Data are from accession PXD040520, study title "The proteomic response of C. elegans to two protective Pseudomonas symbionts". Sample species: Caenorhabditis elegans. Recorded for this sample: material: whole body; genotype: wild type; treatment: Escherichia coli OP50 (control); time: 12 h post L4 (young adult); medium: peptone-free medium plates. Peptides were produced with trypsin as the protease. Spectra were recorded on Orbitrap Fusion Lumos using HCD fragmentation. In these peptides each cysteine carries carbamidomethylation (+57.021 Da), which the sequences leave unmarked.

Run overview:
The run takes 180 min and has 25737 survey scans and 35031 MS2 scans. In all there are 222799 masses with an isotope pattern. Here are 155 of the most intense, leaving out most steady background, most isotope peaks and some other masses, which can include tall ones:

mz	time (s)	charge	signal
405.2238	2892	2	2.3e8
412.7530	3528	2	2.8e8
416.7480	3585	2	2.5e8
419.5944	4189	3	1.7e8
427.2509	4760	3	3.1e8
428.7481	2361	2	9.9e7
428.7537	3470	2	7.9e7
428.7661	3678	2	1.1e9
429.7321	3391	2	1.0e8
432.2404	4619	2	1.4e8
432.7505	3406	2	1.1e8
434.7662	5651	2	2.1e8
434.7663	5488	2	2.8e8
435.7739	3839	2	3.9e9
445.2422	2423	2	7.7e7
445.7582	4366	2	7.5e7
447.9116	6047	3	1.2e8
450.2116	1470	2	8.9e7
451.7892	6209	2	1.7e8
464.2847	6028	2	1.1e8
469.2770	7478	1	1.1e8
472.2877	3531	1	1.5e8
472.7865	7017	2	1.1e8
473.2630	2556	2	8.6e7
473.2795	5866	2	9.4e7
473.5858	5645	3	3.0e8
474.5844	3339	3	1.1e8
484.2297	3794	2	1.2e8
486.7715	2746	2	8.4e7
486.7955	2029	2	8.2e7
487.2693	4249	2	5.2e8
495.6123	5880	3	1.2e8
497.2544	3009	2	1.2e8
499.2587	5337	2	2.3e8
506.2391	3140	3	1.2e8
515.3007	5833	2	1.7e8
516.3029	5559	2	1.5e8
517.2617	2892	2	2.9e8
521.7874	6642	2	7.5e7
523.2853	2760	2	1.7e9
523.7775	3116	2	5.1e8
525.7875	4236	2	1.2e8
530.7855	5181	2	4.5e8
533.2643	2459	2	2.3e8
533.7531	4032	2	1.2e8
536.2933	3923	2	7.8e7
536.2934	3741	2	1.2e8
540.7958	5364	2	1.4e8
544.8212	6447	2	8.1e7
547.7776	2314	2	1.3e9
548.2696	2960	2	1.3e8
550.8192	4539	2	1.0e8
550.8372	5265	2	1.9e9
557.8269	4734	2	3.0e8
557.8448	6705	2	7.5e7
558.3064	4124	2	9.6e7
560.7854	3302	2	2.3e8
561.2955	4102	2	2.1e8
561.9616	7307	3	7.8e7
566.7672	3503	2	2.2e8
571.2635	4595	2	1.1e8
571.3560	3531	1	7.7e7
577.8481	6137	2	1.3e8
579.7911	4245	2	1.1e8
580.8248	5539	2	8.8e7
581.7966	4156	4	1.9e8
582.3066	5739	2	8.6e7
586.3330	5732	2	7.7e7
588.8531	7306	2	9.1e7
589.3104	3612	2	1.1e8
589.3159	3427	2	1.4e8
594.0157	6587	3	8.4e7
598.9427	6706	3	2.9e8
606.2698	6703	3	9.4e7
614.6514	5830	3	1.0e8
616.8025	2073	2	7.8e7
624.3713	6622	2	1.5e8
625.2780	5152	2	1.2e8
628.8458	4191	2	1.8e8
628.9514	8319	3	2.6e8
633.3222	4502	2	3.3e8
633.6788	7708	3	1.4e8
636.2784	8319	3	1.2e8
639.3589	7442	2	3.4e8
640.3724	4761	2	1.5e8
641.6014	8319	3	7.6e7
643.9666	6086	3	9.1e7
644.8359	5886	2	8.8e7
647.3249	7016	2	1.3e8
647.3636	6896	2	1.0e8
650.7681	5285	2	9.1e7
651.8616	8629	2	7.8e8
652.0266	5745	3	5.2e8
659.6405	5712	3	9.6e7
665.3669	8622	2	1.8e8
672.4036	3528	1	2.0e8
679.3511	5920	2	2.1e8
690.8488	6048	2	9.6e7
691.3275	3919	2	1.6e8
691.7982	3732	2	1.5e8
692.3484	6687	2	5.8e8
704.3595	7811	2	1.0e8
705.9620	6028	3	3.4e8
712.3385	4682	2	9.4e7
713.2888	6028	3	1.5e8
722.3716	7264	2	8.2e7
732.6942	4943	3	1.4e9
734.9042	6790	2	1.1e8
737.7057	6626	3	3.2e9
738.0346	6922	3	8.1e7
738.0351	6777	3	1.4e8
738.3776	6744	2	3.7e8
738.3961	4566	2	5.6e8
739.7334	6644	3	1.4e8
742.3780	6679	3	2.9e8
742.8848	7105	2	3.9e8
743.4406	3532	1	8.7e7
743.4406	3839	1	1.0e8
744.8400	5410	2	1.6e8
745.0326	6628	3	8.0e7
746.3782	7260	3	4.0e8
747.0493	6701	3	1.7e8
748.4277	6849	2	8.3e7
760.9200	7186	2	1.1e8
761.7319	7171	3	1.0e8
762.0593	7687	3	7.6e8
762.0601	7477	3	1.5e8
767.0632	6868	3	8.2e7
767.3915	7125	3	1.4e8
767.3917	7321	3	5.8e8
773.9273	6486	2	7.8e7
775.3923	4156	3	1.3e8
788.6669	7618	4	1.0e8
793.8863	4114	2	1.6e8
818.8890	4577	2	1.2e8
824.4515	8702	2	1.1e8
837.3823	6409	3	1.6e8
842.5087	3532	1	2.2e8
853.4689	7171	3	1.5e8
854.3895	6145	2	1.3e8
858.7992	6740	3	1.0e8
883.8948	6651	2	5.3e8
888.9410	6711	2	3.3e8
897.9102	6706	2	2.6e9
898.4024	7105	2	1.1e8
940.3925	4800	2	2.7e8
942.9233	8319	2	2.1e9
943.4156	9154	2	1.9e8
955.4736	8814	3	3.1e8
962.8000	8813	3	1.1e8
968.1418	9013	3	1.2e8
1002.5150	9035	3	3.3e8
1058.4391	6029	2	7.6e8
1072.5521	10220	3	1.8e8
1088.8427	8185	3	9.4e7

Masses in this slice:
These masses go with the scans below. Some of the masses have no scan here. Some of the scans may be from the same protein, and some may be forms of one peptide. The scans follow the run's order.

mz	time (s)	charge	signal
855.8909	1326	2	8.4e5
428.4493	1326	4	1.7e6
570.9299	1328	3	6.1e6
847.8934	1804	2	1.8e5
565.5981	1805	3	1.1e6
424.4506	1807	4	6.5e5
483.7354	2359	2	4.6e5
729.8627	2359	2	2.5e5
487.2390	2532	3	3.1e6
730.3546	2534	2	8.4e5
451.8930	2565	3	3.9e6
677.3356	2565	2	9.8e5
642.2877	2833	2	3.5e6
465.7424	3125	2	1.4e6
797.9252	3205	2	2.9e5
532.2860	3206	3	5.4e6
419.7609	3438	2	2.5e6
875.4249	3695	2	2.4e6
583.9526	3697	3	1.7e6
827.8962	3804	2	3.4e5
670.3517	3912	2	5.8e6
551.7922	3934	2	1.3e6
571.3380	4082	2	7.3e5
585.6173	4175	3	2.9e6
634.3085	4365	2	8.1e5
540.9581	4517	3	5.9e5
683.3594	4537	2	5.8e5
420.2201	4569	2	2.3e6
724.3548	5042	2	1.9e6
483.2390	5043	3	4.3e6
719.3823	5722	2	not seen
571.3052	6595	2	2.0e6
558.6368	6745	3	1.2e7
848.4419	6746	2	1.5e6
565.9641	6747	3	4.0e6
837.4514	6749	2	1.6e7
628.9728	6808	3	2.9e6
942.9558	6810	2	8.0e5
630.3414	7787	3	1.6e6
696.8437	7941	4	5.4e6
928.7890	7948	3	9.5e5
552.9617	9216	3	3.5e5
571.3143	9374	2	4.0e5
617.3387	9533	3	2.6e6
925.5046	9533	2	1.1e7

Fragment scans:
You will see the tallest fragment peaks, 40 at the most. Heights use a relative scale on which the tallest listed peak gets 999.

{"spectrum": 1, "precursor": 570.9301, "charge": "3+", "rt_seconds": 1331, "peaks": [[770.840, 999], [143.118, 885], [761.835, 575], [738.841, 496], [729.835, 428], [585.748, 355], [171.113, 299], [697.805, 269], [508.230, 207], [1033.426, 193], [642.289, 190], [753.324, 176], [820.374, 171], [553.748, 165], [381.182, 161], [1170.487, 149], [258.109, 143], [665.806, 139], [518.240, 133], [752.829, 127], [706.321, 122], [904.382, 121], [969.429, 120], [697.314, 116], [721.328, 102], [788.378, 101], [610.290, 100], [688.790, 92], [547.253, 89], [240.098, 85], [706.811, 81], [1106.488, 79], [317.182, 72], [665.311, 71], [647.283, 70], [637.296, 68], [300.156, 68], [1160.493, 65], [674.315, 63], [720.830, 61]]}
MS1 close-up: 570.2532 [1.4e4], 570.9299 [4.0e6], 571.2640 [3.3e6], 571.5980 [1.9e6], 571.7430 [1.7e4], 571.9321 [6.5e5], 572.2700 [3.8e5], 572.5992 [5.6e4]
Matched peaks: y3 +SM(+15.99)K = 381.18, y4 +H = 518.24, y5 +E = 647.28, y7 +EQ = 904.38, y8 +E = 1033.43, y9 +H = 1170.49, y9++ = 585.75, y10++ +L = 642.29, y11++ +Q = 706.32, y12++ +E = 770.84, y13++ +V = 820.37, y13+++ = 547.25, b2 +AV = 171.11, b3 +E = 300.16, b11++ = 665.81, y3-CH4SO = 317.18, y8-CH4SO = 969.43, y9-CH4SO = 1106.49, y9-CH4SO++ = 553.75, y10-CH4SO++ = 610.29, y11-CH4SO++ = 674.32, y11-H2O++ = 697.31, y11-NH3++ = 697.81, y12-CH4SO++ = 738.84, y12-H2O++ = 761.84, y13-CH4SO++ = 788.38, a2 = 143.12, int(EQ-H2O) = 240.10, int(EQ) = 258.11
Peptide call: AVEQLHEEQEHSM(+15.99)K (high, 99%)

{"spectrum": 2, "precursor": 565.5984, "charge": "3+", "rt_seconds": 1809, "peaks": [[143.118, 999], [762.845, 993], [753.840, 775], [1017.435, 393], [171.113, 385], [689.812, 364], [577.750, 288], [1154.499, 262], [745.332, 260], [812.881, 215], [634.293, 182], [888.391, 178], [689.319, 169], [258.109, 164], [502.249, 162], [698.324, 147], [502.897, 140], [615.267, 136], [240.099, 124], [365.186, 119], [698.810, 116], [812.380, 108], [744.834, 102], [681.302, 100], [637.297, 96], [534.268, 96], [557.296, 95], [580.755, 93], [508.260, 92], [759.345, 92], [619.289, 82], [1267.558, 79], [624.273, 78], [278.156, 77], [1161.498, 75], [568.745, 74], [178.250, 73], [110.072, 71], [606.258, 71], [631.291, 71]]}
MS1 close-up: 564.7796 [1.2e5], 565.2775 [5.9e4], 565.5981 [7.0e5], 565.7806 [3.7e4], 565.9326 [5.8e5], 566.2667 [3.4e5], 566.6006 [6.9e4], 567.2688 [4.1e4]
Compared with scan 1, this peptide measures about 16.00 Da lighter. The peaks in common include that scan's b2. Moved by the same mass: scan 1's y3 to 365.19, y4 to 502.25, y5 to 631.29, y7 to 888.39, y8 to 1017.44.
Matched peaks: y2 +MK = 278.16, y3 +S = 365.19, y4 +H = 502.25, y5 +E = 631.29, y6 +Q = 759.35, y7 +E = 888.39, y8 +E = 1017.44, y9 +H = 1154.50, y9++ = 577.75, y10++ +L = 634.29, y11++ +Q = 698.32, y12++ +E = 762.85, y13++ +V = 812.38, b2 +AV = 171.11, y9-H2O++ = 568.75, y11-H2O++ = 689.32, y11-NH3++ = 689.81, y12-H2O++ = 753.84, a2 = 143.12, int(EQ-H2O) = 240.10, int(EQ) = 258.11, immonium H = 110.07
Peptide call: AVEQLHEEQEHSMK (high, 99%)

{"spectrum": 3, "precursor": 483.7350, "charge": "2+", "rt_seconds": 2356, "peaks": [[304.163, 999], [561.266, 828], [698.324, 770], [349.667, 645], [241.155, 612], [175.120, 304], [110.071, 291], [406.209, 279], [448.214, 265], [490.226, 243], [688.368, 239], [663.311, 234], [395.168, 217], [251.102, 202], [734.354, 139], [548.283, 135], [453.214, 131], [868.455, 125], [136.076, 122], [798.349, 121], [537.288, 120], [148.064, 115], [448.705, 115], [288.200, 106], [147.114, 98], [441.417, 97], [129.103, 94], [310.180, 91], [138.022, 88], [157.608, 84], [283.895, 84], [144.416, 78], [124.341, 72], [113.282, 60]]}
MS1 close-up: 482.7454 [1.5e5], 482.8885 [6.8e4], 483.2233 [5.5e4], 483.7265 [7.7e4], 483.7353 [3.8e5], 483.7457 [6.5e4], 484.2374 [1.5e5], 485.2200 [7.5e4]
Matched peaks: y1 +R = 175.12, y2 +E = 304.16, y4 +AD = 490.23, y5 +A = 561.27, y6 +H = 698.32, y6++ = 349.67, b3 +(+26.02)-ELH = 406.21, b5 +AA = 548.28, b6 +D = 663.31, a2 = 241.16, int(HAAD) = 395.17, immonium H = 110.07
Peptide call: (+26.02)-ELHAADER (fairly high, 85%)

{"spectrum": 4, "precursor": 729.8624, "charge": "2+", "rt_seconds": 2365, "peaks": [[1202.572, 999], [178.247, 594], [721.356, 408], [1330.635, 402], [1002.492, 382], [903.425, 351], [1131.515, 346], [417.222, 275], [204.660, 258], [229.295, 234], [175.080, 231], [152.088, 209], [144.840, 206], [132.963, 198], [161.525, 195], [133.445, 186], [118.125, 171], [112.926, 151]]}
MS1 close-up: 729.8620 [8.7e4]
Matched peaks: y4 = 417.22, y8 = 903.43, y9 +V = 1002.49, y11 +AE = 1202.57, y12 +Q = 1330.64, parent-NH3++ = 721.36
Peptide call: KQAEVDLEEANGR (high, 99%)

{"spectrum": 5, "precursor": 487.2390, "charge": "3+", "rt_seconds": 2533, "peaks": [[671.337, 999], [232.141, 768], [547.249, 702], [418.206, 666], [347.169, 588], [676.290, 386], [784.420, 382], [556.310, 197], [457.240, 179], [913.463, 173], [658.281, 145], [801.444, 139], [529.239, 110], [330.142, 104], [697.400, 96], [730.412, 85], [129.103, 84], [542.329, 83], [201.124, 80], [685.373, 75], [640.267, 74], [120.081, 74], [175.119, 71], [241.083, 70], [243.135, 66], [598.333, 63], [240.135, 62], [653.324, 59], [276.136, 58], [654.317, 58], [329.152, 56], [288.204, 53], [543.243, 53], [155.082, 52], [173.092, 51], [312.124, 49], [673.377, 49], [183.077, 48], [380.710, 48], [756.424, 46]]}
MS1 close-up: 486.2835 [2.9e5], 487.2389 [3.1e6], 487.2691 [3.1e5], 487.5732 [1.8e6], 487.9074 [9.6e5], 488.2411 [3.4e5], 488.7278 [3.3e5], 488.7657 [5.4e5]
Matched peaks: y1 +R = 175.12, y2 +G = 232.14, y3 +N(+0.98) = 347.17, y4 +A = 418.21, y5 +E = 547.25, y6 +E = 676.29, b4 = 457.24, b5 +V = 556.31, b6 +D = 671.34, b7 +L = 784.42, b8 +E = 913.46, y3-NH3 = 330.14, y5-H2O = 529.24, y6-H2O = 658.28, b2-NH3 = 240.14, b2-H2O++ = 120.08, b6-H2O = 653.32, b6-NH3 = 654.32, a7 = 756.42, int(LE) = 243.14
Peptide call: KQAEVDLEEAN(+0.98)GR (high, 99%)

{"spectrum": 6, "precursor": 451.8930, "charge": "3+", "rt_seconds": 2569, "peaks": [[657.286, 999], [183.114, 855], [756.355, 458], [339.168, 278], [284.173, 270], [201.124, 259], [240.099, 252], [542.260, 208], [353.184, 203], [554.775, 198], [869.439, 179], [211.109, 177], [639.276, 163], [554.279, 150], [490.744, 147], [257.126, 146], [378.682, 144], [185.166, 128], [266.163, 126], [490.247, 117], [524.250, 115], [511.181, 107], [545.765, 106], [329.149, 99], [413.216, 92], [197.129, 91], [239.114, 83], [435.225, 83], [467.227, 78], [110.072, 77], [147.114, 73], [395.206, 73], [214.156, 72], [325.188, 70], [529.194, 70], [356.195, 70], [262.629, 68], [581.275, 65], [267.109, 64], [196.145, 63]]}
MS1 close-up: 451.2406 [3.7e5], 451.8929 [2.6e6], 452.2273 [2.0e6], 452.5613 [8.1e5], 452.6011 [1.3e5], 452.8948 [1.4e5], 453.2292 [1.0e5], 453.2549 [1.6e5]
Matched peaks: y1 +K = 147.11, y2 +H = 284.17, y3 +E = 413.22, y4 +E = 542.26, y5 +D = 657.29, y5++ = 329.15, y6 +V = 756.36, y6++ = 378.68, y7 +L = 869.44, y7++ = 435.23, y2-H2O = 266.16, y3-H2O = 395.21, y4-H2O = 524.25, y4-H2O++ = 262.63, y5-H2O = 639.28, y8-H2O++ = 490.25, y8-NH3++ = 490.74, y9-H2O++ = 554.28, y9-NH3++ = 554.78, b2-H2O = 211.11, b3-H2O = 339.17, b4-H2O = 467.23, a2 = 201.12, int(EH-CO) = 239.11, int(QQ) = 257.13, int(EH) = 267.11, int(VQQ) = 356.20, int(DEEH) = 511.18, immonium H = 110.07
Peptide call: EVQQLVDEEHK (high, 99%)

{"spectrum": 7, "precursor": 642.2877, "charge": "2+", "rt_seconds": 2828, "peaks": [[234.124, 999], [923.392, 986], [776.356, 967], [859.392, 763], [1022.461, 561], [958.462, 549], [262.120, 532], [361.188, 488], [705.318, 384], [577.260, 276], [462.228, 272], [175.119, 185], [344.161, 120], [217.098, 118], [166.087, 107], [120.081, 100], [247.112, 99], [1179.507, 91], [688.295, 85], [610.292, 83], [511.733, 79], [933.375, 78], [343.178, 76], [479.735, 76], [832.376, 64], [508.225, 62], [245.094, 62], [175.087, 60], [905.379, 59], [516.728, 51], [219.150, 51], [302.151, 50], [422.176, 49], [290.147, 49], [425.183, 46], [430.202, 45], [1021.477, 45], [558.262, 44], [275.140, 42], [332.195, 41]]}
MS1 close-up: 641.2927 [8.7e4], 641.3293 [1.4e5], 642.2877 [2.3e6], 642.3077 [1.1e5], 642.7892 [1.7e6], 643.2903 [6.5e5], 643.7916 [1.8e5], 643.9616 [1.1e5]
Matched peaks: y1 +R = 175.12, y2 +D = 290.15, y4 +TA = 462.23, y5 +D = 577.26, y6 +Q = 705.32, y7 +A = 776.36, y9 +VM(+15.99) = 1022.46, y9++ = 511.73, b2 +NF = 262.12, b3 +V = 361.19, b4 +M(+15.99) = 508.23, b8 = 923.39, y6-NH3 = 688.30, y8-CH4SO = 859.39, y9-CH4SO = 958.46, y9-CH4SO++ = 479.74, b2-NH3 = 245.09, b3-H2O = 343.18, b3-NH3 = 344.16, b8-H2O = 905.38, a2 = 234.12, parent-CH4SO++ = 610.29, int(VM(+15.99)) = 247.11, immonium F = 120.08
Peptide call: NFVM(+15.99)AQDTADR (high, 99%)

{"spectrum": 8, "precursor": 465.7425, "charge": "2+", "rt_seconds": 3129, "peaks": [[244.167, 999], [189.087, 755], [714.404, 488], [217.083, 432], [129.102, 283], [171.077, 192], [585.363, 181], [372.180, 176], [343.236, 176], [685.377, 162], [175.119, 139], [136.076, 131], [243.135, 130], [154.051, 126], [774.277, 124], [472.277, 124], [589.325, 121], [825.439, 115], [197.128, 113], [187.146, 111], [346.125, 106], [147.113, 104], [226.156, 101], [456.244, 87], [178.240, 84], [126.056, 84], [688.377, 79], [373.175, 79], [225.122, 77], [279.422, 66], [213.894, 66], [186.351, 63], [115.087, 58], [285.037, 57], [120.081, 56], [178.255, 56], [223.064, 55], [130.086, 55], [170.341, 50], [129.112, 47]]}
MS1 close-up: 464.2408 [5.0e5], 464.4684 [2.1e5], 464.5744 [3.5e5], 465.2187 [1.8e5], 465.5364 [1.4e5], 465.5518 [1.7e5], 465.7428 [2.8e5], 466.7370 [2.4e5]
Matched peaks: y1 +K = 147.11, y2 +P = 244.17, y3 +V = 343.24, y4 +E = 472.28, y5 +I = 585.36, y6 +E = 714.40, b2 +SE = 217.08, b3 +E = 346.13, y1-H2O = 129.10, y1-NH3 = 130.09, y2-H2O = 226.16, y7-H2O = 825.44, a2 = 189.09, int(VP) = 197.13, int(EI-H2O) = 225.12, int(EI) = 243.14, int(EEI) = 372.18
Peptide call: SEEIEVPK (high, 99%)

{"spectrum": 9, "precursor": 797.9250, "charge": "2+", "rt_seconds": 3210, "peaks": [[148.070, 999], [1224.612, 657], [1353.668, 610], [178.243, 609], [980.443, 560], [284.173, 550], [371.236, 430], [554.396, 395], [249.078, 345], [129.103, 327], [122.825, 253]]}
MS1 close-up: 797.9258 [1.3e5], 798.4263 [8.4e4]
Matched peaks: y2 +HK = 284.17, y10 = 1224.61, y11 +E = 1353.67, b3 +IKE = 371.24, y1-H2O = 129.10
Peptide call: IKEVQQLVDEEHK (fairly high, 90%)

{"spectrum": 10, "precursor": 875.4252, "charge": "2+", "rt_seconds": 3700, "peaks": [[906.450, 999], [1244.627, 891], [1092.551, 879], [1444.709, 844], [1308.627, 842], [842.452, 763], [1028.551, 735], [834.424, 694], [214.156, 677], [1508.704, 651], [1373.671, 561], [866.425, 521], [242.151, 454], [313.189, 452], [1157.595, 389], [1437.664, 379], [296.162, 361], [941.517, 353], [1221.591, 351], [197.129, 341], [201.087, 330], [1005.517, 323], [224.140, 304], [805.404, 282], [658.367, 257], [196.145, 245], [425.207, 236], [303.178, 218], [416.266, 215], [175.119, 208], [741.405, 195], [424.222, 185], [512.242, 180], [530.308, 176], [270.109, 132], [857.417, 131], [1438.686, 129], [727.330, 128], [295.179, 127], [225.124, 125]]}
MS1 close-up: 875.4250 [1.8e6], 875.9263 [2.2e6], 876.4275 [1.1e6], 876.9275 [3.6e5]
Matched peaks: y1 +R = 175.12, y2 +Q = 303.18, y3 +L = 416.27, y4 +N = 530.31, y5 +Q = 658.37, y6 +M(+15.99) = 805.40, y7 +T = 906.45, y8 +V = 1005.52, y9 +S = 1092.55, y10 +E = 1221.59, y11 +S = 1308.63, y12 +E = 1437.66, y13 +A = 1508.70, b2 +QL = 242.15, b3 +A = 313.19, y6-CH4SO = 741.41, y7-CH4SO = 842.45, y8-CH4SO = 941.52, y9-CH4SO = 1028.55, y10-CH4SO = 1157.60, y11-CH4SO = 1244.63, y12-CH4SO = 1373.67, y13-CH4SO = 1444.71, b2-H2O = 224.14, b2-NH3 = 225.12, b3-H2O = 295.18, b3-NH3 = 296.16, b4-H2O = 424.22, b4-NH3 = 425.21, b5-NH3 = 512.24, b7-H2O = 727.33, a2 = 214.16, parent-H2O++ = 866.43, int(AE) = 201.09
Peptide call: QLAESESVTM(+15.99)QNLQR (high, 99%)

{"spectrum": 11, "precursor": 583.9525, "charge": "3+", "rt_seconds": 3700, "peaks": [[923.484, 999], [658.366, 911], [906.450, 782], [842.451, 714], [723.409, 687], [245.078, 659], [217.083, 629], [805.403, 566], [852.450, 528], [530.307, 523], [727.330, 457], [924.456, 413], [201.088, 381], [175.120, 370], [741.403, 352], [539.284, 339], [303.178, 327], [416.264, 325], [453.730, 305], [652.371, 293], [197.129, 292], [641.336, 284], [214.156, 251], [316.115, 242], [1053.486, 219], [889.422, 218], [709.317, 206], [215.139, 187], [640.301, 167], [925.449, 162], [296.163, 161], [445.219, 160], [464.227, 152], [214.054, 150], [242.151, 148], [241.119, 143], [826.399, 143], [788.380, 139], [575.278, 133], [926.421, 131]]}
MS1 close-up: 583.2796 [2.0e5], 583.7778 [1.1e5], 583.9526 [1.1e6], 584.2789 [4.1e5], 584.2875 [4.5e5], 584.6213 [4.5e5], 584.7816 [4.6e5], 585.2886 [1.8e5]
The same neutral mass as scan 10, in a different charge state and at about the same time. Recurring here: that scan's b2, y1, y2, y3, y4, y5, y6 and y7.
Matched peaks: y1 +R = 175.12, y2 +Q = 303.18, y3 +L = 416.26, y4 +N = 530.31, y5 +Q = 658.37, y6 +M(+15.99) = 805.40, y7 +T = 906.45, y7++ = 453.73, b2 +QL = 242.15, y5-NH3 = 641.34, y6-CH4SO = 741.40, y6-NH3 = 788.38, y7-CH4SO = 842.45, y7-NH3 = 889.42, y7-NH3++ = 445.22, b3-NH3 = 296.16, b6-H2O = 640.30, b7-H2O = 727.33, b8-H2O = 826.40, a2 = 214.16, int(AE) = 201.09, int(ES) = 217.08
Peptide call: QLAESESVTM(+15.99)QNLQR (high, 99%)

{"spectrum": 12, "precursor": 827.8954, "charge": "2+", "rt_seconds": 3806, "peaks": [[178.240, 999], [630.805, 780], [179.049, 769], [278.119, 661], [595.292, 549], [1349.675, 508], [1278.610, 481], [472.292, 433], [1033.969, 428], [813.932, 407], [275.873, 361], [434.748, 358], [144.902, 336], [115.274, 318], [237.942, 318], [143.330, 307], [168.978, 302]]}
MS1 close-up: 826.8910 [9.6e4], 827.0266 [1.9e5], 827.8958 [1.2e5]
Matched peaks: y1 +C = 179.05, y2 +V = 278.12, b12 = 1278.61, b11-H2O++ = 595.29, b12-H2O++ = 630.81
Peptide call: RPSFSSQTSQTAVVC (low, 60%)

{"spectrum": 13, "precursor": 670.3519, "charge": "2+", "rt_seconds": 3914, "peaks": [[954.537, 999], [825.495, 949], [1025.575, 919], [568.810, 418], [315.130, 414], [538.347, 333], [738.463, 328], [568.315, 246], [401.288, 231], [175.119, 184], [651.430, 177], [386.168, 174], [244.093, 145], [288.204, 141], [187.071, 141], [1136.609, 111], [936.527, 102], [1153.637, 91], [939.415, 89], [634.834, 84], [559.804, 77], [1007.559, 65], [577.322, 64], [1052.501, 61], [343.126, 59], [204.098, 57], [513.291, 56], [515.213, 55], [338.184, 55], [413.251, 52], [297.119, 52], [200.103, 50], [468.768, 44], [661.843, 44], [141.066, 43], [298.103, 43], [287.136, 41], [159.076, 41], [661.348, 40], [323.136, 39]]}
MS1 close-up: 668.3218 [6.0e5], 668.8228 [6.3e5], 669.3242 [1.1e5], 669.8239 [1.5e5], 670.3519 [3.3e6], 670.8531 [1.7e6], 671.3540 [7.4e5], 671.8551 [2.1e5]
Matched peaks: y1 +R = 175.12, y2 +I = 288.20, y3 +L = 401.29, y4 +H = 538.35, y5 +L = 651.43, y6 +S = 738.46, y7 +S = 825.50, y7++ = 413.25, y8 +E = 954.54, y9 +A = 1025.58, y9++ = 513.29, y10 +Q = 1153.64, y10++ = 577.32, y11++ +D = 634.83, b2 +AD = 187.07, b3 +Q = 315.13, b4 +A = 386.17, b5 +E = 515.21, b9 = 939.42, b10 +L = 1052.50, y8-H2O = 936.53, y8-H2O++ = 468.77, y9-H2O = 1007.56, y10-NH3 = 1136.61, y10-H2O++ = 568.32, y10-NH3++ = 568.81, b3-H2O = 297.12, b3-NH3 = 298.10, a2 = 159.08, a3 = 287.14, parent-H2O++ = 661.35, parent-NH3++ = 661.84, int(QA) = 200.10, int(DQ) = 244.09, int(SLH) = 338.18
Peptide call: ADQAESSLHLIR (high, 99%)

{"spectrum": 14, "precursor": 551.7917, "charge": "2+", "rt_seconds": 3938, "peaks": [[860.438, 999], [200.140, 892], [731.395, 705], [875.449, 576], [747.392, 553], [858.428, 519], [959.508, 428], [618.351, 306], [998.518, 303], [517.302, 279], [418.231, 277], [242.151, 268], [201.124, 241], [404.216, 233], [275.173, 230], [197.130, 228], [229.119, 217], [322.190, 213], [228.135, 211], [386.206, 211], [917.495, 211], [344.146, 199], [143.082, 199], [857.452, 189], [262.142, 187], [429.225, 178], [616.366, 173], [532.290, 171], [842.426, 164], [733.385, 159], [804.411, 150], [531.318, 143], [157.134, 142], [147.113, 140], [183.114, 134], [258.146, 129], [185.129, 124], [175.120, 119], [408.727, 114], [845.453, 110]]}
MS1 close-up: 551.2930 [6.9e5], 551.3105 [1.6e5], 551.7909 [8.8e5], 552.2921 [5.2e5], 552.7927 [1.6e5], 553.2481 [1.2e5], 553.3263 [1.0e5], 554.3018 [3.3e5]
Matched peaks: y1 +K = 147.11, y2 +D = 262.14, y4 +GV = 418.23, y5 +L = 531.32, y6 +S = 618.35, y7 +E = 747.39, y8 +Q = 875.45, b2 +NL = 228.14, y8-H2O = 857.45, y8-NH3 = 858.43, y8-H2O++ = 429.23, a2 = 200.14, int(SLG) = 258.15
Peptide call: NLQESLGVDK (high, 98%)
Probably mixed in: AAVEDVIEQK, 2+, precursor 551.29. Ions: b2 = 143.08, b3 = 242.15, y2 = 275.17, y3 = 404.22, y4 = 517.30, y5 = 616.37, y6 = 731.40, y7 = 860.44, y8 = 959.51

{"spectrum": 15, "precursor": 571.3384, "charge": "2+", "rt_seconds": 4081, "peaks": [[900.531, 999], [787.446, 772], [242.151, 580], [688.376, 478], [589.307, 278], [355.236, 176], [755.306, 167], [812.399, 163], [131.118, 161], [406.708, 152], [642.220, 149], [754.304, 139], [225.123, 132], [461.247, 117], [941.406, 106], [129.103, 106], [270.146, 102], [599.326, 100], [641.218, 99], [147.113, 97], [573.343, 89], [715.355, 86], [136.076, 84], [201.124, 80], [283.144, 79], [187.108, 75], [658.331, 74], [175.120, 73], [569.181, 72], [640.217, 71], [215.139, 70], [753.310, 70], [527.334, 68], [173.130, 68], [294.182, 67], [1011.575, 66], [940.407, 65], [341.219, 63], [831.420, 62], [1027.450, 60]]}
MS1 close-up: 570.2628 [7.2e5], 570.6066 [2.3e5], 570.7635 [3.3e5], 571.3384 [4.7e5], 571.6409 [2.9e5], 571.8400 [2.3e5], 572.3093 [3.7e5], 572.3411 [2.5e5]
Matched peaks: y1 +R = 175.12, y4 +TAN = 461.25, y5 +Q = 589.31, y6 +V = 688.38, y7 +V = 787.45, y8 +I = 900.53, b2 +LQ = 242.15, b3 +I = 355.24, b2-NH3 = 225.12, int(QIV) = 341.22
Peptide call: LQIVVQTANR (high, 99%)

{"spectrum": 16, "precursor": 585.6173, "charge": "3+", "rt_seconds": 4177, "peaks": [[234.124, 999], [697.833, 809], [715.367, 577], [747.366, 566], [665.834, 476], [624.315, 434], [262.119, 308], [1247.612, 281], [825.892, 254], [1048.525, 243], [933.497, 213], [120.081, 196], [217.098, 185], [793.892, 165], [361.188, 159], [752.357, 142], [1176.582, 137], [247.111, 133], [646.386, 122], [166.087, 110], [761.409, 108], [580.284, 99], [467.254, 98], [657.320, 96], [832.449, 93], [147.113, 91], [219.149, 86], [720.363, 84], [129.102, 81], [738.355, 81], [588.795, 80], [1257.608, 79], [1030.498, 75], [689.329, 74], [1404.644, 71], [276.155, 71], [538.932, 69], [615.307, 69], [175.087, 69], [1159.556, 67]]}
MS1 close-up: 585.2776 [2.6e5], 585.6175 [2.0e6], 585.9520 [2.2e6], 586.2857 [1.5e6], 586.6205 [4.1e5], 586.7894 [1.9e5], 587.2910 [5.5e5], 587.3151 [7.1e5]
Compared with scan 7, the neutral mass is about 471.27 Da heavier. Shared peaks include that scan's b2 and b3. Moved by the same mass: that scan's y1 to 646.39 (y5 here), y2 to 761.41 (y6 here), y4 to 933.50 (y8 here), y5 to 1048.53 (y9 here), y6 to 1176.58 (y10 here).
Matched peaks: y1 +K = 147.11, y2 +E = 276.16, y5 +RLT = 646.39, y6 +D = 761.41, y7 +A = 832.45, y8 +T = 933.50, y8++ = 467.25, y9 +D = 1048.53, y10 +Q = 1176.58, y10++ = 588.80, y11 +A = 1247.61, y11++ = 624.32, y12++ +M(+15.99) = 697.83, y13++ +V = 747.37, b2 +NF = 262.12, b3 +V = 361.19, y1-H2O = 129.10, y10-NH3 = 1159.56, y10-NH3++ = 580.28, y11-H2O++ = 615.31, y12-CH4SO++ = 665.83, y13-CH4SO++ = 715.37, y13-H2O++ = 738.36, a2 = 234.12, int(VM(+15.99)) = 247.11, immonium F = 120.08
Peptide call: NFVM(+15.99)AQDTADRLTEK (high, 99%)

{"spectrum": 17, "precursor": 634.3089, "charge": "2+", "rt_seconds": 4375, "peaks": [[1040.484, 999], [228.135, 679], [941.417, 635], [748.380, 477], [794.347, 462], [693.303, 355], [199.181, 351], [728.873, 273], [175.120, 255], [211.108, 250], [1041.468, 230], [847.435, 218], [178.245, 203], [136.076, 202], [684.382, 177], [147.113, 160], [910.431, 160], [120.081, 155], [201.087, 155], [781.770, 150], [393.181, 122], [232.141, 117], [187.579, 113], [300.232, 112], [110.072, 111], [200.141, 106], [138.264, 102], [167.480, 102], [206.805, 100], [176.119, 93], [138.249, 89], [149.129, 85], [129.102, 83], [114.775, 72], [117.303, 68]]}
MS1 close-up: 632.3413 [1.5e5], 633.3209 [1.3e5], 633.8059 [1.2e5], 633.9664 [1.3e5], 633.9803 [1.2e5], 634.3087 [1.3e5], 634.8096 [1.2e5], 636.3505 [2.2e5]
Matched peaks: y1 +R = 175.12, y6 = 693.30, y7 +T = 794.35, y8 +F = 941.42, y9 +V = 1040.48, b2 +VQ = 228.14, b2-NH3 = 211.11, a2 = 200.14, immonium F = 120.08
Peptide call: VQVFTGVCSDR (high, 99%)

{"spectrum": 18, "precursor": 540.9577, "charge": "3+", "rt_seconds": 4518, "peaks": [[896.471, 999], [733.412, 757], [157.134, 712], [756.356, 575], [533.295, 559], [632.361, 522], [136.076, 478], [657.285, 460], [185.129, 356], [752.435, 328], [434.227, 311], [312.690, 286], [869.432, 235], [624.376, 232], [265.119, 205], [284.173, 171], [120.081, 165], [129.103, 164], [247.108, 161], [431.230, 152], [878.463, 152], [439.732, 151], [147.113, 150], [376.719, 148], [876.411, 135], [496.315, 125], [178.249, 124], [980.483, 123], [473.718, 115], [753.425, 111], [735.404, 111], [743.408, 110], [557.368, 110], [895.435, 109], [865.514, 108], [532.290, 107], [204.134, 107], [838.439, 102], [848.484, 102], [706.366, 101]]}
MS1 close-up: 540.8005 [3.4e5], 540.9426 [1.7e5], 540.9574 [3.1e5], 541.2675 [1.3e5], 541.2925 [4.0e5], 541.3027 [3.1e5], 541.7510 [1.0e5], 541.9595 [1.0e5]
Compared with scan 6, this peptide measures about 267.19 Da heavier. The peaks in common include scan 6's y1, y2, y5, y6 and y7.
Matched peaks: y1 +K = 147.11, y2 +H = 284.17, y5 +DEE = 657.29, y6 +V = 756.36, y7 +L = 869.43, b4 = 496.32, b5 +Q = 624.38, b5++ = 312.69, b6 +Q = 752.44, b6++ = 376.72, b7 +L = 865.51, y1-H2O = 129.10, y8-NH3 = 980.48, b6-NH3 = 735.40, b7-NH3 = 848.48
Peptide call: (+26.02)-IKEVQQLVDEEHK (medium, 75%)

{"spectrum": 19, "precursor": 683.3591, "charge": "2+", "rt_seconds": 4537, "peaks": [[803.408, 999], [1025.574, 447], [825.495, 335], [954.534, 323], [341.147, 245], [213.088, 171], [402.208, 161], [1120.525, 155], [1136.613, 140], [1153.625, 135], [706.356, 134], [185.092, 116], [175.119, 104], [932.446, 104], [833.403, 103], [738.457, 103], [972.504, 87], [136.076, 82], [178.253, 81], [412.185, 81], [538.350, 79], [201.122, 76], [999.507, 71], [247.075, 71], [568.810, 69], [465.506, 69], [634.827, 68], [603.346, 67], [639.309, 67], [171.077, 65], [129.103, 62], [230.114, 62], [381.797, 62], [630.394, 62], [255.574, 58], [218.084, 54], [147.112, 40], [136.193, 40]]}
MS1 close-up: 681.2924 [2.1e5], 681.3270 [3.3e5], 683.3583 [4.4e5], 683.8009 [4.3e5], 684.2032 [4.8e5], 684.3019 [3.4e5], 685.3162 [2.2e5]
Against scan 13, the neutral mass is about 26.01 Da heavier. Recurring here: that scan's y1, y4, y6, y7, y8, y9, y10 and y11++. Shifted by that mass: scan 13's b2 to 213.09, b3 to 341.15, b4 to 412.19.
Matched peaks: y1 +R = 175.12, y4 +HLI = 538.35, y6 +SL = 738.46, y7 +S = 825.50, y8 +E = 954.53, y9 +A = 1025.57, y10 +Q = 1153.63, y11++ +D = 634.83, b2 +(+26.02)-AD = 213.09, b3 +Q = 341.15, b4 +A = 412.19, y10-NH3 = 1136.61, y10-NH3++ = 568.81, a2 = 185.09, int(SL) = 201.12
Peptide call: (+26.02)-ADQAESSLHLIR (fairly high, 85%)

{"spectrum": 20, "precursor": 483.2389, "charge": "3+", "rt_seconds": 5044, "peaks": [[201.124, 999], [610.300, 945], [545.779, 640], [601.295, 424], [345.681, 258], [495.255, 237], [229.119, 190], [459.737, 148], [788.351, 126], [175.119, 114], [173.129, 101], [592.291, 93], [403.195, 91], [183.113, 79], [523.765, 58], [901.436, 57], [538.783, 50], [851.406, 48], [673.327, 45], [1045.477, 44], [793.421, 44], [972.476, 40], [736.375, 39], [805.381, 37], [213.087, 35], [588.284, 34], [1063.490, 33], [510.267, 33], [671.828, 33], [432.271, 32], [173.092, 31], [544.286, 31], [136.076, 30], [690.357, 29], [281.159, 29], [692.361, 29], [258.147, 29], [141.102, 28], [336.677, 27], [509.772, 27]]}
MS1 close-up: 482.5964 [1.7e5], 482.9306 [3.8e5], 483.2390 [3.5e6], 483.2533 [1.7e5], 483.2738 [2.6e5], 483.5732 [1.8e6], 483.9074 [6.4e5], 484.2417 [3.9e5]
Matched peaks: y1 +R = 175.12, y3 +TR = 432.27, y4++ +E = 281.16, y5 +E = 690.36, y5++ = 345.68, y6 +D = 805.38, y6++ = 403.20, y7++ +L = 459.74, y8++ +A = 495.26, y9++ +T = 545.78, y10++ +E = 610.30, b2 +DL = 229.12, y4-NH3 = 544.29, y5-NH3 = 673.33, y5-H2O++ = 336.68, y6-NH3 = 788.35, y7-NH3 = 901.44, y8-NH3 = 972.48, y10-H2O++ = 601.30, a2 = 201.12, int(TA) = 173.09
Peptide call: DLETALDEETRR (high, 99%)

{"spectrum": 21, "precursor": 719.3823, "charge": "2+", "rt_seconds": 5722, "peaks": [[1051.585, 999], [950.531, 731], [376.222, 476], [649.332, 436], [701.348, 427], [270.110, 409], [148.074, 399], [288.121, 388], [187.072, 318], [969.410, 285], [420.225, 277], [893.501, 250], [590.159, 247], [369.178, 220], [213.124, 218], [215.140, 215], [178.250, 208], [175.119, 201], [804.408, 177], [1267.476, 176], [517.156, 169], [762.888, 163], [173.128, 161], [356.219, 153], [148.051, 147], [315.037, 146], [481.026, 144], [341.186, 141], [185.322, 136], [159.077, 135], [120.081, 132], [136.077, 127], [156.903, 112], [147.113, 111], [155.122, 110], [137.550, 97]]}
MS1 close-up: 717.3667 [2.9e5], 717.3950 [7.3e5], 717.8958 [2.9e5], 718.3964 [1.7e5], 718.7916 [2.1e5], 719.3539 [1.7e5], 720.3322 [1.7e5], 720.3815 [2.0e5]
Matched peaks: y1 +K = 147.11, y3 +TQ = 376.22, y7 = 893.50, y8 +G = 950.53, y9 +T = 1051.59, b2 +GE = 187.07, b3 +T = 288.12, b3-H2O = 270.11, b4-H2O = 369.18, a2 = 159.08, int(TI) = 215.14
Peptide call: GETVTGTIW(+3.99)ITQK (fairly high, 85%)

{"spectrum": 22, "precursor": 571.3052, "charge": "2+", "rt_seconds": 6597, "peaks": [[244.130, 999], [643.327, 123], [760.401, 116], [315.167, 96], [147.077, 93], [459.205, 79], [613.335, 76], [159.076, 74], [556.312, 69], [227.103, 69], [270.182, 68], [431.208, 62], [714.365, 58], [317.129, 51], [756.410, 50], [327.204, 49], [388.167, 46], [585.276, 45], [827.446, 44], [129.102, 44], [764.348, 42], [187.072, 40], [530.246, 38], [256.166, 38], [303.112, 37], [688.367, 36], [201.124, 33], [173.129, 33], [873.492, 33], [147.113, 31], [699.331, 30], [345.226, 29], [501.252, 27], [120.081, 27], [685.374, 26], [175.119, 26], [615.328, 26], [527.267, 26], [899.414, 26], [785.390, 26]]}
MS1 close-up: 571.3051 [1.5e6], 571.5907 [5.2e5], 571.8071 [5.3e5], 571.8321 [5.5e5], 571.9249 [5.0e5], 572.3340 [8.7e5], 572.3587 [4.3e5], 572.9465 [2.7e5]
Matched peaks: y1 +Q = 147.08, y2 +P = 244.13, y3 +A = 315.17, b3 +AAC = 303.11, b5 +GV = 459.21, b7 +IA = 643.33, b8 +L = 756.41, b9 +A = 827.45, y2-NH3 = 227.10, a5 = 431.21, a7 = 615.33, int(ALA) = 256.17, int(GVI) = 270.18, int(CGV) = 317.13, int(ALAA) = 327.20, int(ACGV) = 388.17
Peptide call: AACGVIALAAPQ (high, 99%)

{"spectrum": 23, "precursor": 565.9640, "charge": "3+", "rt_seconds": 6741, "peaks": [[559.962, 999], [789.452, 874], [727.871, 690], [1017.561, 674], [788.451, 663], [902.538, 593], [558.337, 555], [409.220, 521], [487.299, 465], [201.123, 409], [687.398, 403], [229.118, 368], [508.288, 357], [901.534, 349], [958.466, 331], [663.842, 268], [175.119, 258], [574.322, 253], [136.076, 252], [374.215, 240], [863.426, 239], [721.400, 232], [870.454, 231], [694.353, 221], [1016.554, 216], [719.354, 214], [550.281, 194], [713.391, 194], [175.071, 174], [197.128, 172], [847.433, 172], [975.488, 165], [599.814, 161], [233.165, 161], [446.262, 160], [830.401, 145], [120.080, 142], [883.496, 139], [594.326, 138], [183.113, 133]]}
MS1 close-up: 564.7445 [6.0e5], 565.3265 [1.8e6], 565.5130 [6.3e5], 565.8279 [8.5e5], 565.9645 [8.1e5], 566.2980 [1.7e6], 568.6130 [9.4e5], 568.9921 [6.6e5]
Matched peaks: y1 +R = 175.12, y3 +AQ = 374.22, y4 +L = 487.30, y5 +A = 558.34, y6 +Y = 721.40, y9++ +LD(+21.98)Q = 550.28, y10++ +V = 599.81, y11++ +Q = 663.84, y12++ +Q = 727.87, b7 = 847.43, b8 +Q = 975.49, y12-NH3++ = 719.35, b7-NH3 = 830.40, b8-NH3 = 958.47, parent-H2O+++ = 559.96, immonium Y = 136.08
Peptide call: QLQQVLDQYALAQR, carrying a sodium ion in place of a proton (+21.982 Da) at an undetermined site (fairly high, 90%)

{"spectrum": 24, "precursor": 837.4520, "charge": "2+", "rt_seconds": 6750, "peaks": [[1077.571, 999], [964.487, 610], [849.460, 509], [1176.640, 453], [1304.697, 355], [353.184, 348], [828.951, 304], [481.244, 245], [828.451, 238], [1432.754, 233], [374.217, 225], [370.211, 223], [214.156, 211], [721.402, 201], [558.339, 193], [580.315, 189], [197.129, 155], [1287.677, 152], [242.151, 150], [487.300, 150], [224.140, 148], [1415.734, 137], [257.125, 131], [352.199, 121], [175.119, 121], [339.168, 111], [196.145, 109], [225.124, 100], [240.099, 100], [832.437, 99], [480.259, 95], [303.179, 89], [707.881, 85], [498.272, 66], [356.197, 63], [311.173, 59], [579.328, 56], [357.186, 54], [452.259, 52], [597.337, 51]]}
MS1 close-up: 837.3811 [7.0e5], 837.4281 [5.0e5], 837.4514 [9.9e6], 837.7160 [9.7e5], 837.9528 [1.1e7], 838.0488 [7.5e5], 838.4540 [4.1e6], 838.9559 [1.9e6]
Compared with scan 23, this peptide measures about 21.98 Da lighter. Shared peaks include scan 23's y1, y3, y4, y5 and y6.
Matched peaks: y1 +R = 175.12, y2 +Q = 303.18, y3 +A = 374.22, y4 +L = 487.30, y5 +A = 558.34, y6 +Y = 721.40, y7 +Q = 849.46, y8 +D = 964.49, y9 +L = 1077.57, y10 +V = 1176.64, y11 +Q = 1304.70, y12 +Q = 1432.75, b2 +QL = 242.15, b3 +Q = 370.21, b4 +Q = 498.27, b5 +V = 597.34, y3-NH3 = 357.19, y7-NH3 = 832.44, y11-NH3 = 1287.68, y12-NH3 = 1415.73, y12-H2O++ = 707.88, b2-H2O = 224.14, b2-NH3 = 225.12, b3-H2O = 352.20, b3-NH3 = 353.18, b4-H2O = 480.26, b4-NH3 = 481.24, b5-H2O = 579.33, b5-NH3 = 580.32, a2 = 214.16, parent-H2O++ = 828.45, int(QQ) = 257.13, int(QQV) = 356.20, parent-H2O++ 13C = 828.95
Peptide call: QLQQVLDQYALAQR (high, 99%)

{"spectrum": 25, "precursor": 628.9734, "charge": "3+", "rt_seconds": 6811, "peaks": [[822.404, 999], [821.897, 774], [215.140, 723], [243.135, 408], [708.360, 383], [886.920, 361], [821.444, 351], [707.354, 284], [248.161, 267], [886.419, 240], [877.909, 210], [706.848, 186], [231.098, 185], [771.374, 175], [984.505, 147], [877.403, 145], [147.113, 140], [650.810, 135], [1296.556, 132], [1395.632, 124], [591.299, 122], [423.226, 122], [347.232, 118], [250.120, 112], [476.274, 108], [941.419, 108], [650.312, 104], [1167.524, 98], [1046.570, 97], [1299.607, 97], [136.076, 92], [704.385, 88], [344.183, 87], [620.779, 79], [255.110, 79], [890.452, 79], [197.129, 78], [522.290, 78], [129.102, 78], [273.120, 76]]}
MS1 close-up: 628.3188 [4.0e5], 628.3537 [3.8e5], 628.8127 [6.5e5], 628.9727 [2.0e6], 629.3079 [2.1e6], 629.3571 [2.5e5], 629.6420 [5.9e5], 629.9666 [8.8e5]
Matched peaks: y1 +K = 147.11, y2 +T = 248.16, y3 +V = 347.23, y4 +E = 476.27, y5 +D = 591.30, y6 +L = 704.39, y12 = 1299.61, y12++ = 650.31, y13++ +L = 706.85, y14++ +E = 771.37, y15++ +T = 821.90, y16++ +E = 886.42, b2 +LE = 243.14, b3 +T = 344.18, y1-H2O = 129.10, y16-NH3++ = 877.91, a2 = 215.14, int(ET) = 231.10, y12++ 13C = 650.81, y13++ 13C = 707.35, y15++ 13C = 822.40, y16++ 13C = 886.92
Peptide call: LETELSTAQADLDEVTK with a sodium ion in place of a proton (+21.982 Da); the site is not settled (fairly high, 90%)

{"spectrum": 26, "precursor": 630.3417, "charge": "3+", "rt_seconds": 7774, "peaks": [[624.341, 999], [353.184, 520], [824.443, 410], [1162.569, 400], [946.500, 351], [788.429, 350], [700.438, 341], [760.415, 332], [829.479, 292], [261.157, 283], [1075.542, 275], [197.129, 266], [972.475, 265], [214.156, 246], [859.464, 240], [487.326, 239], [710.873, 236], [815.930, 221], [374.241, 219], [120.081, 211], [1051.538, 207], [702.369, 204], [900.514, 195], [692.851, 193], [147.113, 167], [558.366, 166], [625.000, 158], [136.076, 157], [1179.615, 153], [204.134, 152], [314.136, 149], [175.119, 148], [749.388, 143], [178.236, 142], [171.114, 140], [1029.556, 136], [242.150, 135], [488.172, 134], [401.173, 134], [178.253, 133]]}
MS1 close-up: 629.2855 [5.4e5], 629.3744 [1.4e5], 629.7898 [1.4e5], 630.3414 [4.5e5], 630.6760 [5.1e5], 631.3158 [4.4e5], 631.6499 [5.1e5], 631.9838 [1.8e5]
Matched peaks: y1 +K = 147.11, y2 +G = 204.13, y3 +G = 261.16, y4 +L = 374.24, y5 +L = 487.33, y6 +A = 558.37, y8 +AA = 700.44, y9 +E = 829.48, y10 +A = 900.51, y11 +E(+21.98) = 1051.54, y12 +Q = 1179.62, y14++ +QI = 710.87, y15++ +V = 760.42, y16++ +Q = 824.44, b2 +QL = 242.15, y12-NH3 = 1162.57, y14-NH3++ = 702.37, y16-NH3++ = 815.93, b3-NH3 = 353.18, b8-NH3 = 972.48, a2 = 214.16, parent-H2O+++ = 624.34, int(LG) = 171.11
Peptide call: QLQVQIQEAEAAALLGGK, carrying a sodium ion in place of a proton (+21.982 Da) at an undetermined site (fairly high, 90%)

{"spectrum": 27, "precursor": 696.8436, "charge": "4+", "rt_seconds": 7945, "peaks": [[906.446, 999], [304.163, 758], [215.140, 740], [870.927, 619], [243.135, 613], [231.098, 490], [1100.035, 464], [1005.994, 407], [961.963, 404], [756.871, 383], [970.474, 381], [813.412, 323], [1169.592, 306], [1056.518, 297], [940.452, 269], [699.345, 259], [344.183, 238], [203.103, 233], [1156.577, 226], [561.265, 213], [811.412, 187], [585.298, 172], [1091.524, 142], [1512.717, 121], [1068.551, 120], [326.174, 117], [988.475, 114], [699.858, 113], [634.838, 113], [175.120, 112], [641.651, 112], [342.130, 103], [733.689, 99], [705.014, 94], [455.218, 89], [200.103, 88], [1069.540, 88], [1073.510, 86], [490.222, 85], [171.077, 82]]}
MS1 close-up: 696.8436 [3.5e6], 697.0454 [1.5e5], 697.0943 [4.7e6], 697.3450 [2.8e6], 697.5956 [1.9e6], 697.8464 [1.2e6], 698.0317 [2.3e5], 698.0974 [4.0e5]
Compared with scan 25, the neutral mass is about 899.45 Da heavier. Shared peaks include scan 25's b2 and b3. Moved by the same mass, divided by the ion's charge: that scan's y12++ to 1100.04 (y20++ here), y13++ to 1156.58 (y21++ here).
Matched peaks: y1 +R = 175.12, y2 +E = 304.16, y5 +AAD = 561.27, y7 +LH = 811.41, y8 +E = 940.45, y9 +K = 1068.55, y10 +T = 1169.59, y10++ = 585.30, y11++ +V = 634.84, y13++ +DE = 756.87, y14++ +L = 813.41, y15++ +D = 870.93, y16++ +A = 906.45, y17++ +Q = 970.47, y18++ +A = 1005.99, y19++ +T = 1056.52, y20++ +S = 1100.04, y20+++ = 733.69, y21++ +L = 1156.58, b2 +LE = 243.14, b3 +T = 344.18, y17-NH3++ = 961.96, y20-NH3++ = 1091.52, b3-H2O = 326.17, b4-H2O = 455.22, a2 = 215.14, int(AQ) = 200.10, int(ET-CO) = 203.10, int(ET) = 231.10
Peptide call: LETELSTAQADLDEVTKELHAADER (high, 99%)

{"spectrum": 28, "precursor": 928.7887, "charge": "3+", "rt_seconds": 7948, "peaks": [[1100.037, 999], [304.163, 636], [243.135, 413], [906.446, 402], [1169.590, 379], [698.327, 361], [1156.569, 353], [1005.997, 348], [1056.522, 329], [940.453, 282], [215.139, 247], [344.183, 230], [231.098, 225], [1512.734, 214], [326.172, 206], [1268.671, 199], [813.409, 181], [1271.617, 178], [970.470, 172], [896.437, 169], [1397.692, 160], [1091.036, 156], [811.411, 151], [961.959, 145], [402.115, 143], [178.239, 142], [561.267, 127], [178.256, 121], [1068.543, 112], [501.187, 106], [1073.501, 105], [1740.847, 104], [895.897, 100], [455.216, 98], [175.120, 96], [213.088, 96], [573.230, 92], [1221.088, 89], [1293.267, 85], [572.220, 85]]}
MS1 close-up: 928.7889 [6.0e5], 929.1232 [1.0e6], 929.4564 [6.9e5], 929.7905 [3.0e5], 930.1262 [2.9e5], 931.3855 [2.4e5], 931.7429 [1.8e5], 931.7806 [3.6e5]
The same neutral mass as scan 27, at another charge and at about the same time. The peaks in common include scan 27's y10, y14++, y16++, y17++, y18++, y19++, y20++ and y21++.
Matched peaks: y1 +R = 175.12, y2 +E = 304.16, y5 +AAD = 561.27, y6 +H = 698.33, y7 +L = 811.41, y8 +E = 940.45, y9 +K = 1068.54, y10 +T = 1169.59, y11 +V = 1268.67, y12 +E = 1397.69, y13 +D = 1512.73, y14++ +L = 813.41, y15 +D = 1740.85, y16++ +A = 906.45, y17++ +Q = 970.47, y18++ +A = 1006.00, y19++ +T = 1056.52, y20++ +S = 1100.04, y21++ +L = 1156.57, y22++ +E = 1221.09, y23++ +T = 1271.62, b2 +LE = 243.14, b3 +T = 344.18, y17-NH3++ = 961.96, y20-H2O++ = 1091.04, b3-H2O = 326.17, b4-H2O = 455.22, a2 = 215.14, int(ET-H2O) = 213.09, int(ET) = 231.10
Peptide call: LETELSTAQADLDEVTKELHAADER (high, 99%)

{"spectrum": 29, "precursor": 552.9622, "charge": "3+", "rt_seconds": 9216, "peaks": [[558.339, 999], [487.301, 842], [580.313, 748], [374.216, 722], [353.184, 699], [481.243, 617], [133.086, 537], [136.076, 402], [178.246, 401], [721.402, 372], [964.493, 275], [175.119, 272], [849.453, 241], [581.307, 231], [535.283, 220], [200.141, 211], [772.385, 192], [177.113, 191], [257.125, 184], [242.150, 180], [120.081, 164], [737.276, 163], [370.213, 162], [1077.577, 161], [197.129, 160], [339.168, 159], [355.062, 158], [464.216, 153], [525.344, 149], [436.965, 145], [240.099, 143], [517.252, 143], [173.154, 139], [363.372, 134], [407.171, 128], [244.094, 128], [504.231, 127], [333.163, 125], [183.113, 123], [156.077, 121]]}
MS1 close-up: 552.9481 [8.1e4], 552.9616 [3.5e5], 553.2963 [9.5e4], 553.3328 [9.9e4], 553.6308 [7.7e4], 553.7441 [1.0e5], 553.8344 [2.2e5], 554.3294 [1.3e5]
Against scan 24, the neutral mass is about 17.02 Da lighter. Recurring here: that scan's y1, y3, y4, y5, y6, y8 and y9. Shifted by that mass: scan 24's b3 to 353.18, b4 to 481.24, b5 to 580.31.
Matched peaks: y1 +R = 175.12, y3 +AQ = 374.22, y4 +L = 487.30, y5 +A = 558.34, y6 +Y = 721.40, y8 +DQ = 964.49, y9 +L = 1077.58, b3 +(-17.03)-QLQ = 353.18, b4 +Q = 481.24, b5 +V = 580.31, b4-NH3 = 464.22, a2 = 197.13, int(LQ) = 242.15, int(DQ) = 244.09, int(QQ) = 257.13, int(LQQ) = 370.21, immonium Y = 136.08
Peptide call: (-17.03)-QLQQVLDQYALAQR (high, 99%)

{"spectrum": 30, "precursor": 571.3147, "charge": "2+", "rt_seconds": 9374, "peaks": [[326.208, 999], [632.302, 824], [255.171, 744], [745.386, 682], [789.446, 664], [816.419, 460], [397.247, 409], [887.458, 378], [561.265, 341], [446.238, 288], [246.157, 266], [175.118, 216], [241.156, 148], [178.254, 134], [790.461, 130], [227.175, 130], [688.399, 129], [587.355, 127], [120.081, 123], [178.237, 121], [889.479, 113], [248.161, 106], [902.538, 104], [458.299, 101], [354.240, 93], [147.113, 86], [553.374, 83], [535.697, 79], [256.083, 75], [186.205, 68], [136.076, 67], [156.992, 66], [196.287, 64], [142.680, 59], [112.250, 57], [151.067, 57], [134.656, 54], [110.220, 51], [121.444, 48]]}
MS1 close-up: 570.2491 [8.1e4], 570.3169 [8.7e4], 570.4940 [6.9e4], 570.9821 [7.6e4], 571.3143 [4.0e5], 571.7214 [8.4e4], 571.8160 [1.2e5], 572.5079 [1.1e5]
Matched peaks: y1 +R = 175.12, y2 +A = 246.16, y4 +AE = 446.24, y5 +D = 561.27, y6 +A = 632.30, y7 +L = 745.39, y8 +A = 816.42, y9 +A = 887.46, b2 +(+27.99)-LI = 255.17, b3 +A = 326.21, b4 +A = 397.25, a2 = 227.18
Peptide call: (+27.99)-LIAALADAEAR (fairly high, 90%)

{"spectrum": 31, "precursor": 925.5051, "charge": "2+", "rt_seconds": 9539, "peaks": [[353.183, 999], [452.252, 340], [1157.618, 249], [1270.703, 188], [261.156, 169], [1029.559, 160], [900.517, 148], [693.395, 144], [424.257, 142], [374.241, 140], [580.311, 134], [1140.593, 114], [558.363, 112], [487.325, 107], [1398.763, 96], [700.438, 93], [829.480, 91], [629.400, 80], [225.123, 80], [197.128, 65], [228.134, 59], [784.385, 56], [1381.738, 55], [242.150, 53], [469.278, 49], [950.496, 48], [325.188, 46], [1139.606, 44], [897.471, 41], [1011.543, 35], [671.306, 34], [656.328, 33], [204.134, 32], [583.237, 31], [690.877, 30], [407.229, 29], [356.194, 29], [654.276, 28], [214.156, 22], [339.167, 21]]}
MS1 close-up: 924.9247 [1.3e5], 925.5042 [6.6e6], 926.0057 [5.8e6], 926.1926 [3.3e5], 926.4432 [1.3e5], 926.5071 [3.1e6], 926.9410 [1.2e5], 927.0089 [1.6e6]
Against scan 26, this peptide measures about 39.01 Da lighter. Recurring here: scan 26's y2, y3, y4, y5, y6, y8, y9 and y10.
Matched peaks: y2 +GK = 204.13, y3 +G = 261.16, y4 +L = 374.24, y5 +L = 487.33, y6 +A = 558.36, y7 +A = 629.40, y8 +A = 700.44, y9 +E = 829.48, y10 +A = 900.52, y11 +E = 1029.56, y12 +Q = 1157.62, y13 +I = 1270.70, y14 +Q = 1398.76, b2 +(-17.03)-QL = 225.12, b3 +Q = 353.18, b4 +V = 452.25, b5 +Q = 580.31, b6 +I = 693.40, b8 +QE = 950.50, y11-H2O = 1011.54, y12-H2O = 1139.61, y12-NH3 = 1140.59, y14-NH3 = 1381.74, y14-H2O++ = 690.88, a2 = 197.13, a3 = 325.19, a4 = 424.26, int(LQ-CO) = 214.16, int(QV) = 228.13, int(LQ) = 242.15, int(QVQ) = 356.19, int(LQVQ) = 469.28
Peptide call: (-17.03)-QLQVQIQEAEAAALLGGK (high, 99%)

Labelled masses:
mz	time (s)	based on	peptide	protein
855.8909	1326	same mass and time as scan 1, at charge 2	AVEQLHEEQEHSM(+15.99)K	unc-15
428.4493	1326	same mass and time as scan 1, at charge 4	AVEQLHEEQEHSM(+15.99)K	unc-15
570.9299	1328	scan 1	AVEQLHEEQEHSM(+15.99)K	unc-15
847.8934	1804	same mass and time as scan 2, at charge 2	AVEQLHEEQEHSMK	unc-15
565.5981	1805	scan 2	AVEQLHEEQEHSMK	unc-15
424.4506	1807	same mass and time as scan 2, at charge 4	AVEQLHEEQEHSMK	unc-15
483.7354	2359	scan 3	(+26.02)-ELHAADER	unc-15
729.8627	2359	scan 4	KQAEVDLEEANGR	unc-15
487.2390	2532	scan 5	KQAEVDLEEAN(+0.98)GR	unc-15
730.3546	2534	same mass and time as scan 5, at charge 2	KQAEVDLEEAN(+0.98)GR	unc-15
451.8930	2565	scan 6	EVQQLVDEEHK	unc-15
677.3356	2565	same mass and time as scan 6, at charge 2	EVQQLVDEEHK	unc-15
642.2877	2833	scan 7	NFVM(+15.99)AQDTADR	unc-15
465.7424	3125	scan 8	SEEIEVPK	akap-1
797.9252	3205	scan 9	IKEVQQLVDEEHK	unc-15
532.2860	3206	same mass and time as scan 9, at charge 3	IKEVQQLVDEEHK	unc-15
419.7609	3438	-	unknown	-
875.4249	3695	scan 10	QLAESESVTM(+15.99)QNLQR	unc-15
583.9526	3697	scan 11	QLAESESVTM(+15.99)QNLQR	unc-15
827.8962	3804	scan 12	RPSFSSQTSQTAVVC (uncertain)	akap-1, if the peptide is right
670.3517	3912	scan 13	ADQAESSLHLIR	unc-15
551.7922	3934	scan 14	NLQESLGVDK	yars-1
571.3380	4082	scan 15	LQIVVQTANR	pat-6
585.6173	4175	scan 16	NFVM(+15.99)AQDTADRLTEK	unc-15
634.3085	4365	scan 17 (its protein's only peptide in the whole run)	VQVFTGVCSDR	lnkn-1 (rests on one peptide)
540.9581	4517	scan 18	(+26.02)-IKEVQQLVDEEHK (uncertain)	unc-15, if the peptide is right
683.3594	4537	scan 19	(+26.02)-ADQAESSLHLIR	unc-15
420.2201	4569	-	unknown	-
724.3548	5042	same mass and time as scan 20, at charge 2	DLETALDEETRR	unc-15
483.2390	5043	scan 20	DLETALDEETRR	unc-15
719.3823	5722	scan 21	GETVTGTIW(+3.99)ITQK	sod-1
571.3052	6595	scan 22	AACGVIALAAPQ	sod-1
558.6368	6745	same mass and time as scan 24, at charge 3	QLQQVLDQYALAQR	unc-15
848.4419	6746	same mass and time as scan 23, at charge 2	QLQQVLDQYALAQR with a sodium ion in place of a proton (+21.982 Da) (unlocalised)	unc-15
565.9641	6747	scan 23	QLQQVLDQYALAQR + a sodium ion in place of a proton (+21.982 Da) (site open)	unc-15
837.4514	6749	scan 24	QLQQVLDQYALAQR	unc-15
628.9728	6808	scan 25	LETELSTAQADLDEVTK, carrying a sodium ion in place of a proton (+21.982 Da) at an undetermined site	unc-15
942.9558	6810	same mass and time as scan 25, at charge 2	LETELSTAQADLDEVTK + a sodium ion in place of a proton (+21.982 Da) (site open)	unc-15
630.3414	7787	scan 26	QLQVQIQEAEAAALLGGK with a sodium ion in place of a proton (+21.982 Da); the site is not settled	unc-15
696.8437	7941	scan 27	LETELSTAQADLDEVTKELHAADER	unc-15
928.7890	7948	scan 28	LETELSTAQADLDEVTKELHAADER	unc-15
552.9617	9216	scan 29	(-17.03)-QLQQVLDQYALAQR	unc-15
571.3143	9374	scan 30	(+27.99)-LIAALADAEAR	unc-15
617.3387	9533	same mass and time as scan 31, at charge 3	(-17.03)-QLQVQIQEAEAAALLGGK	unc-15
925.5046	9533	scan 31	(-17.03)-QLQVQIQEAEAAALLGGK	unc-15

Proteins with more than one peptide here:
- Scans 1, 2, 3, 4, 5, 6, 7, 9, 10, 11, 13, 16, 19, 20, 23, 24, 25, 26, 27, 28, 29, 30 and 31: 15 peptides of Paramyosin (unc-15, P10567). These scans cover residues 524-534, 591-604, 628-640, 658-682, 693-706, 720-737, 749-760, 775-802, 809-823 and 838-849 of its 872 residues. Scan 18 may belong here too.
- Scans 21 and 22: 2 peptides of Superoxide dismutase [Cu-Zn] (sod-1, P34697). These scans cover residues 33-45 and 169-180 of its 180 residues.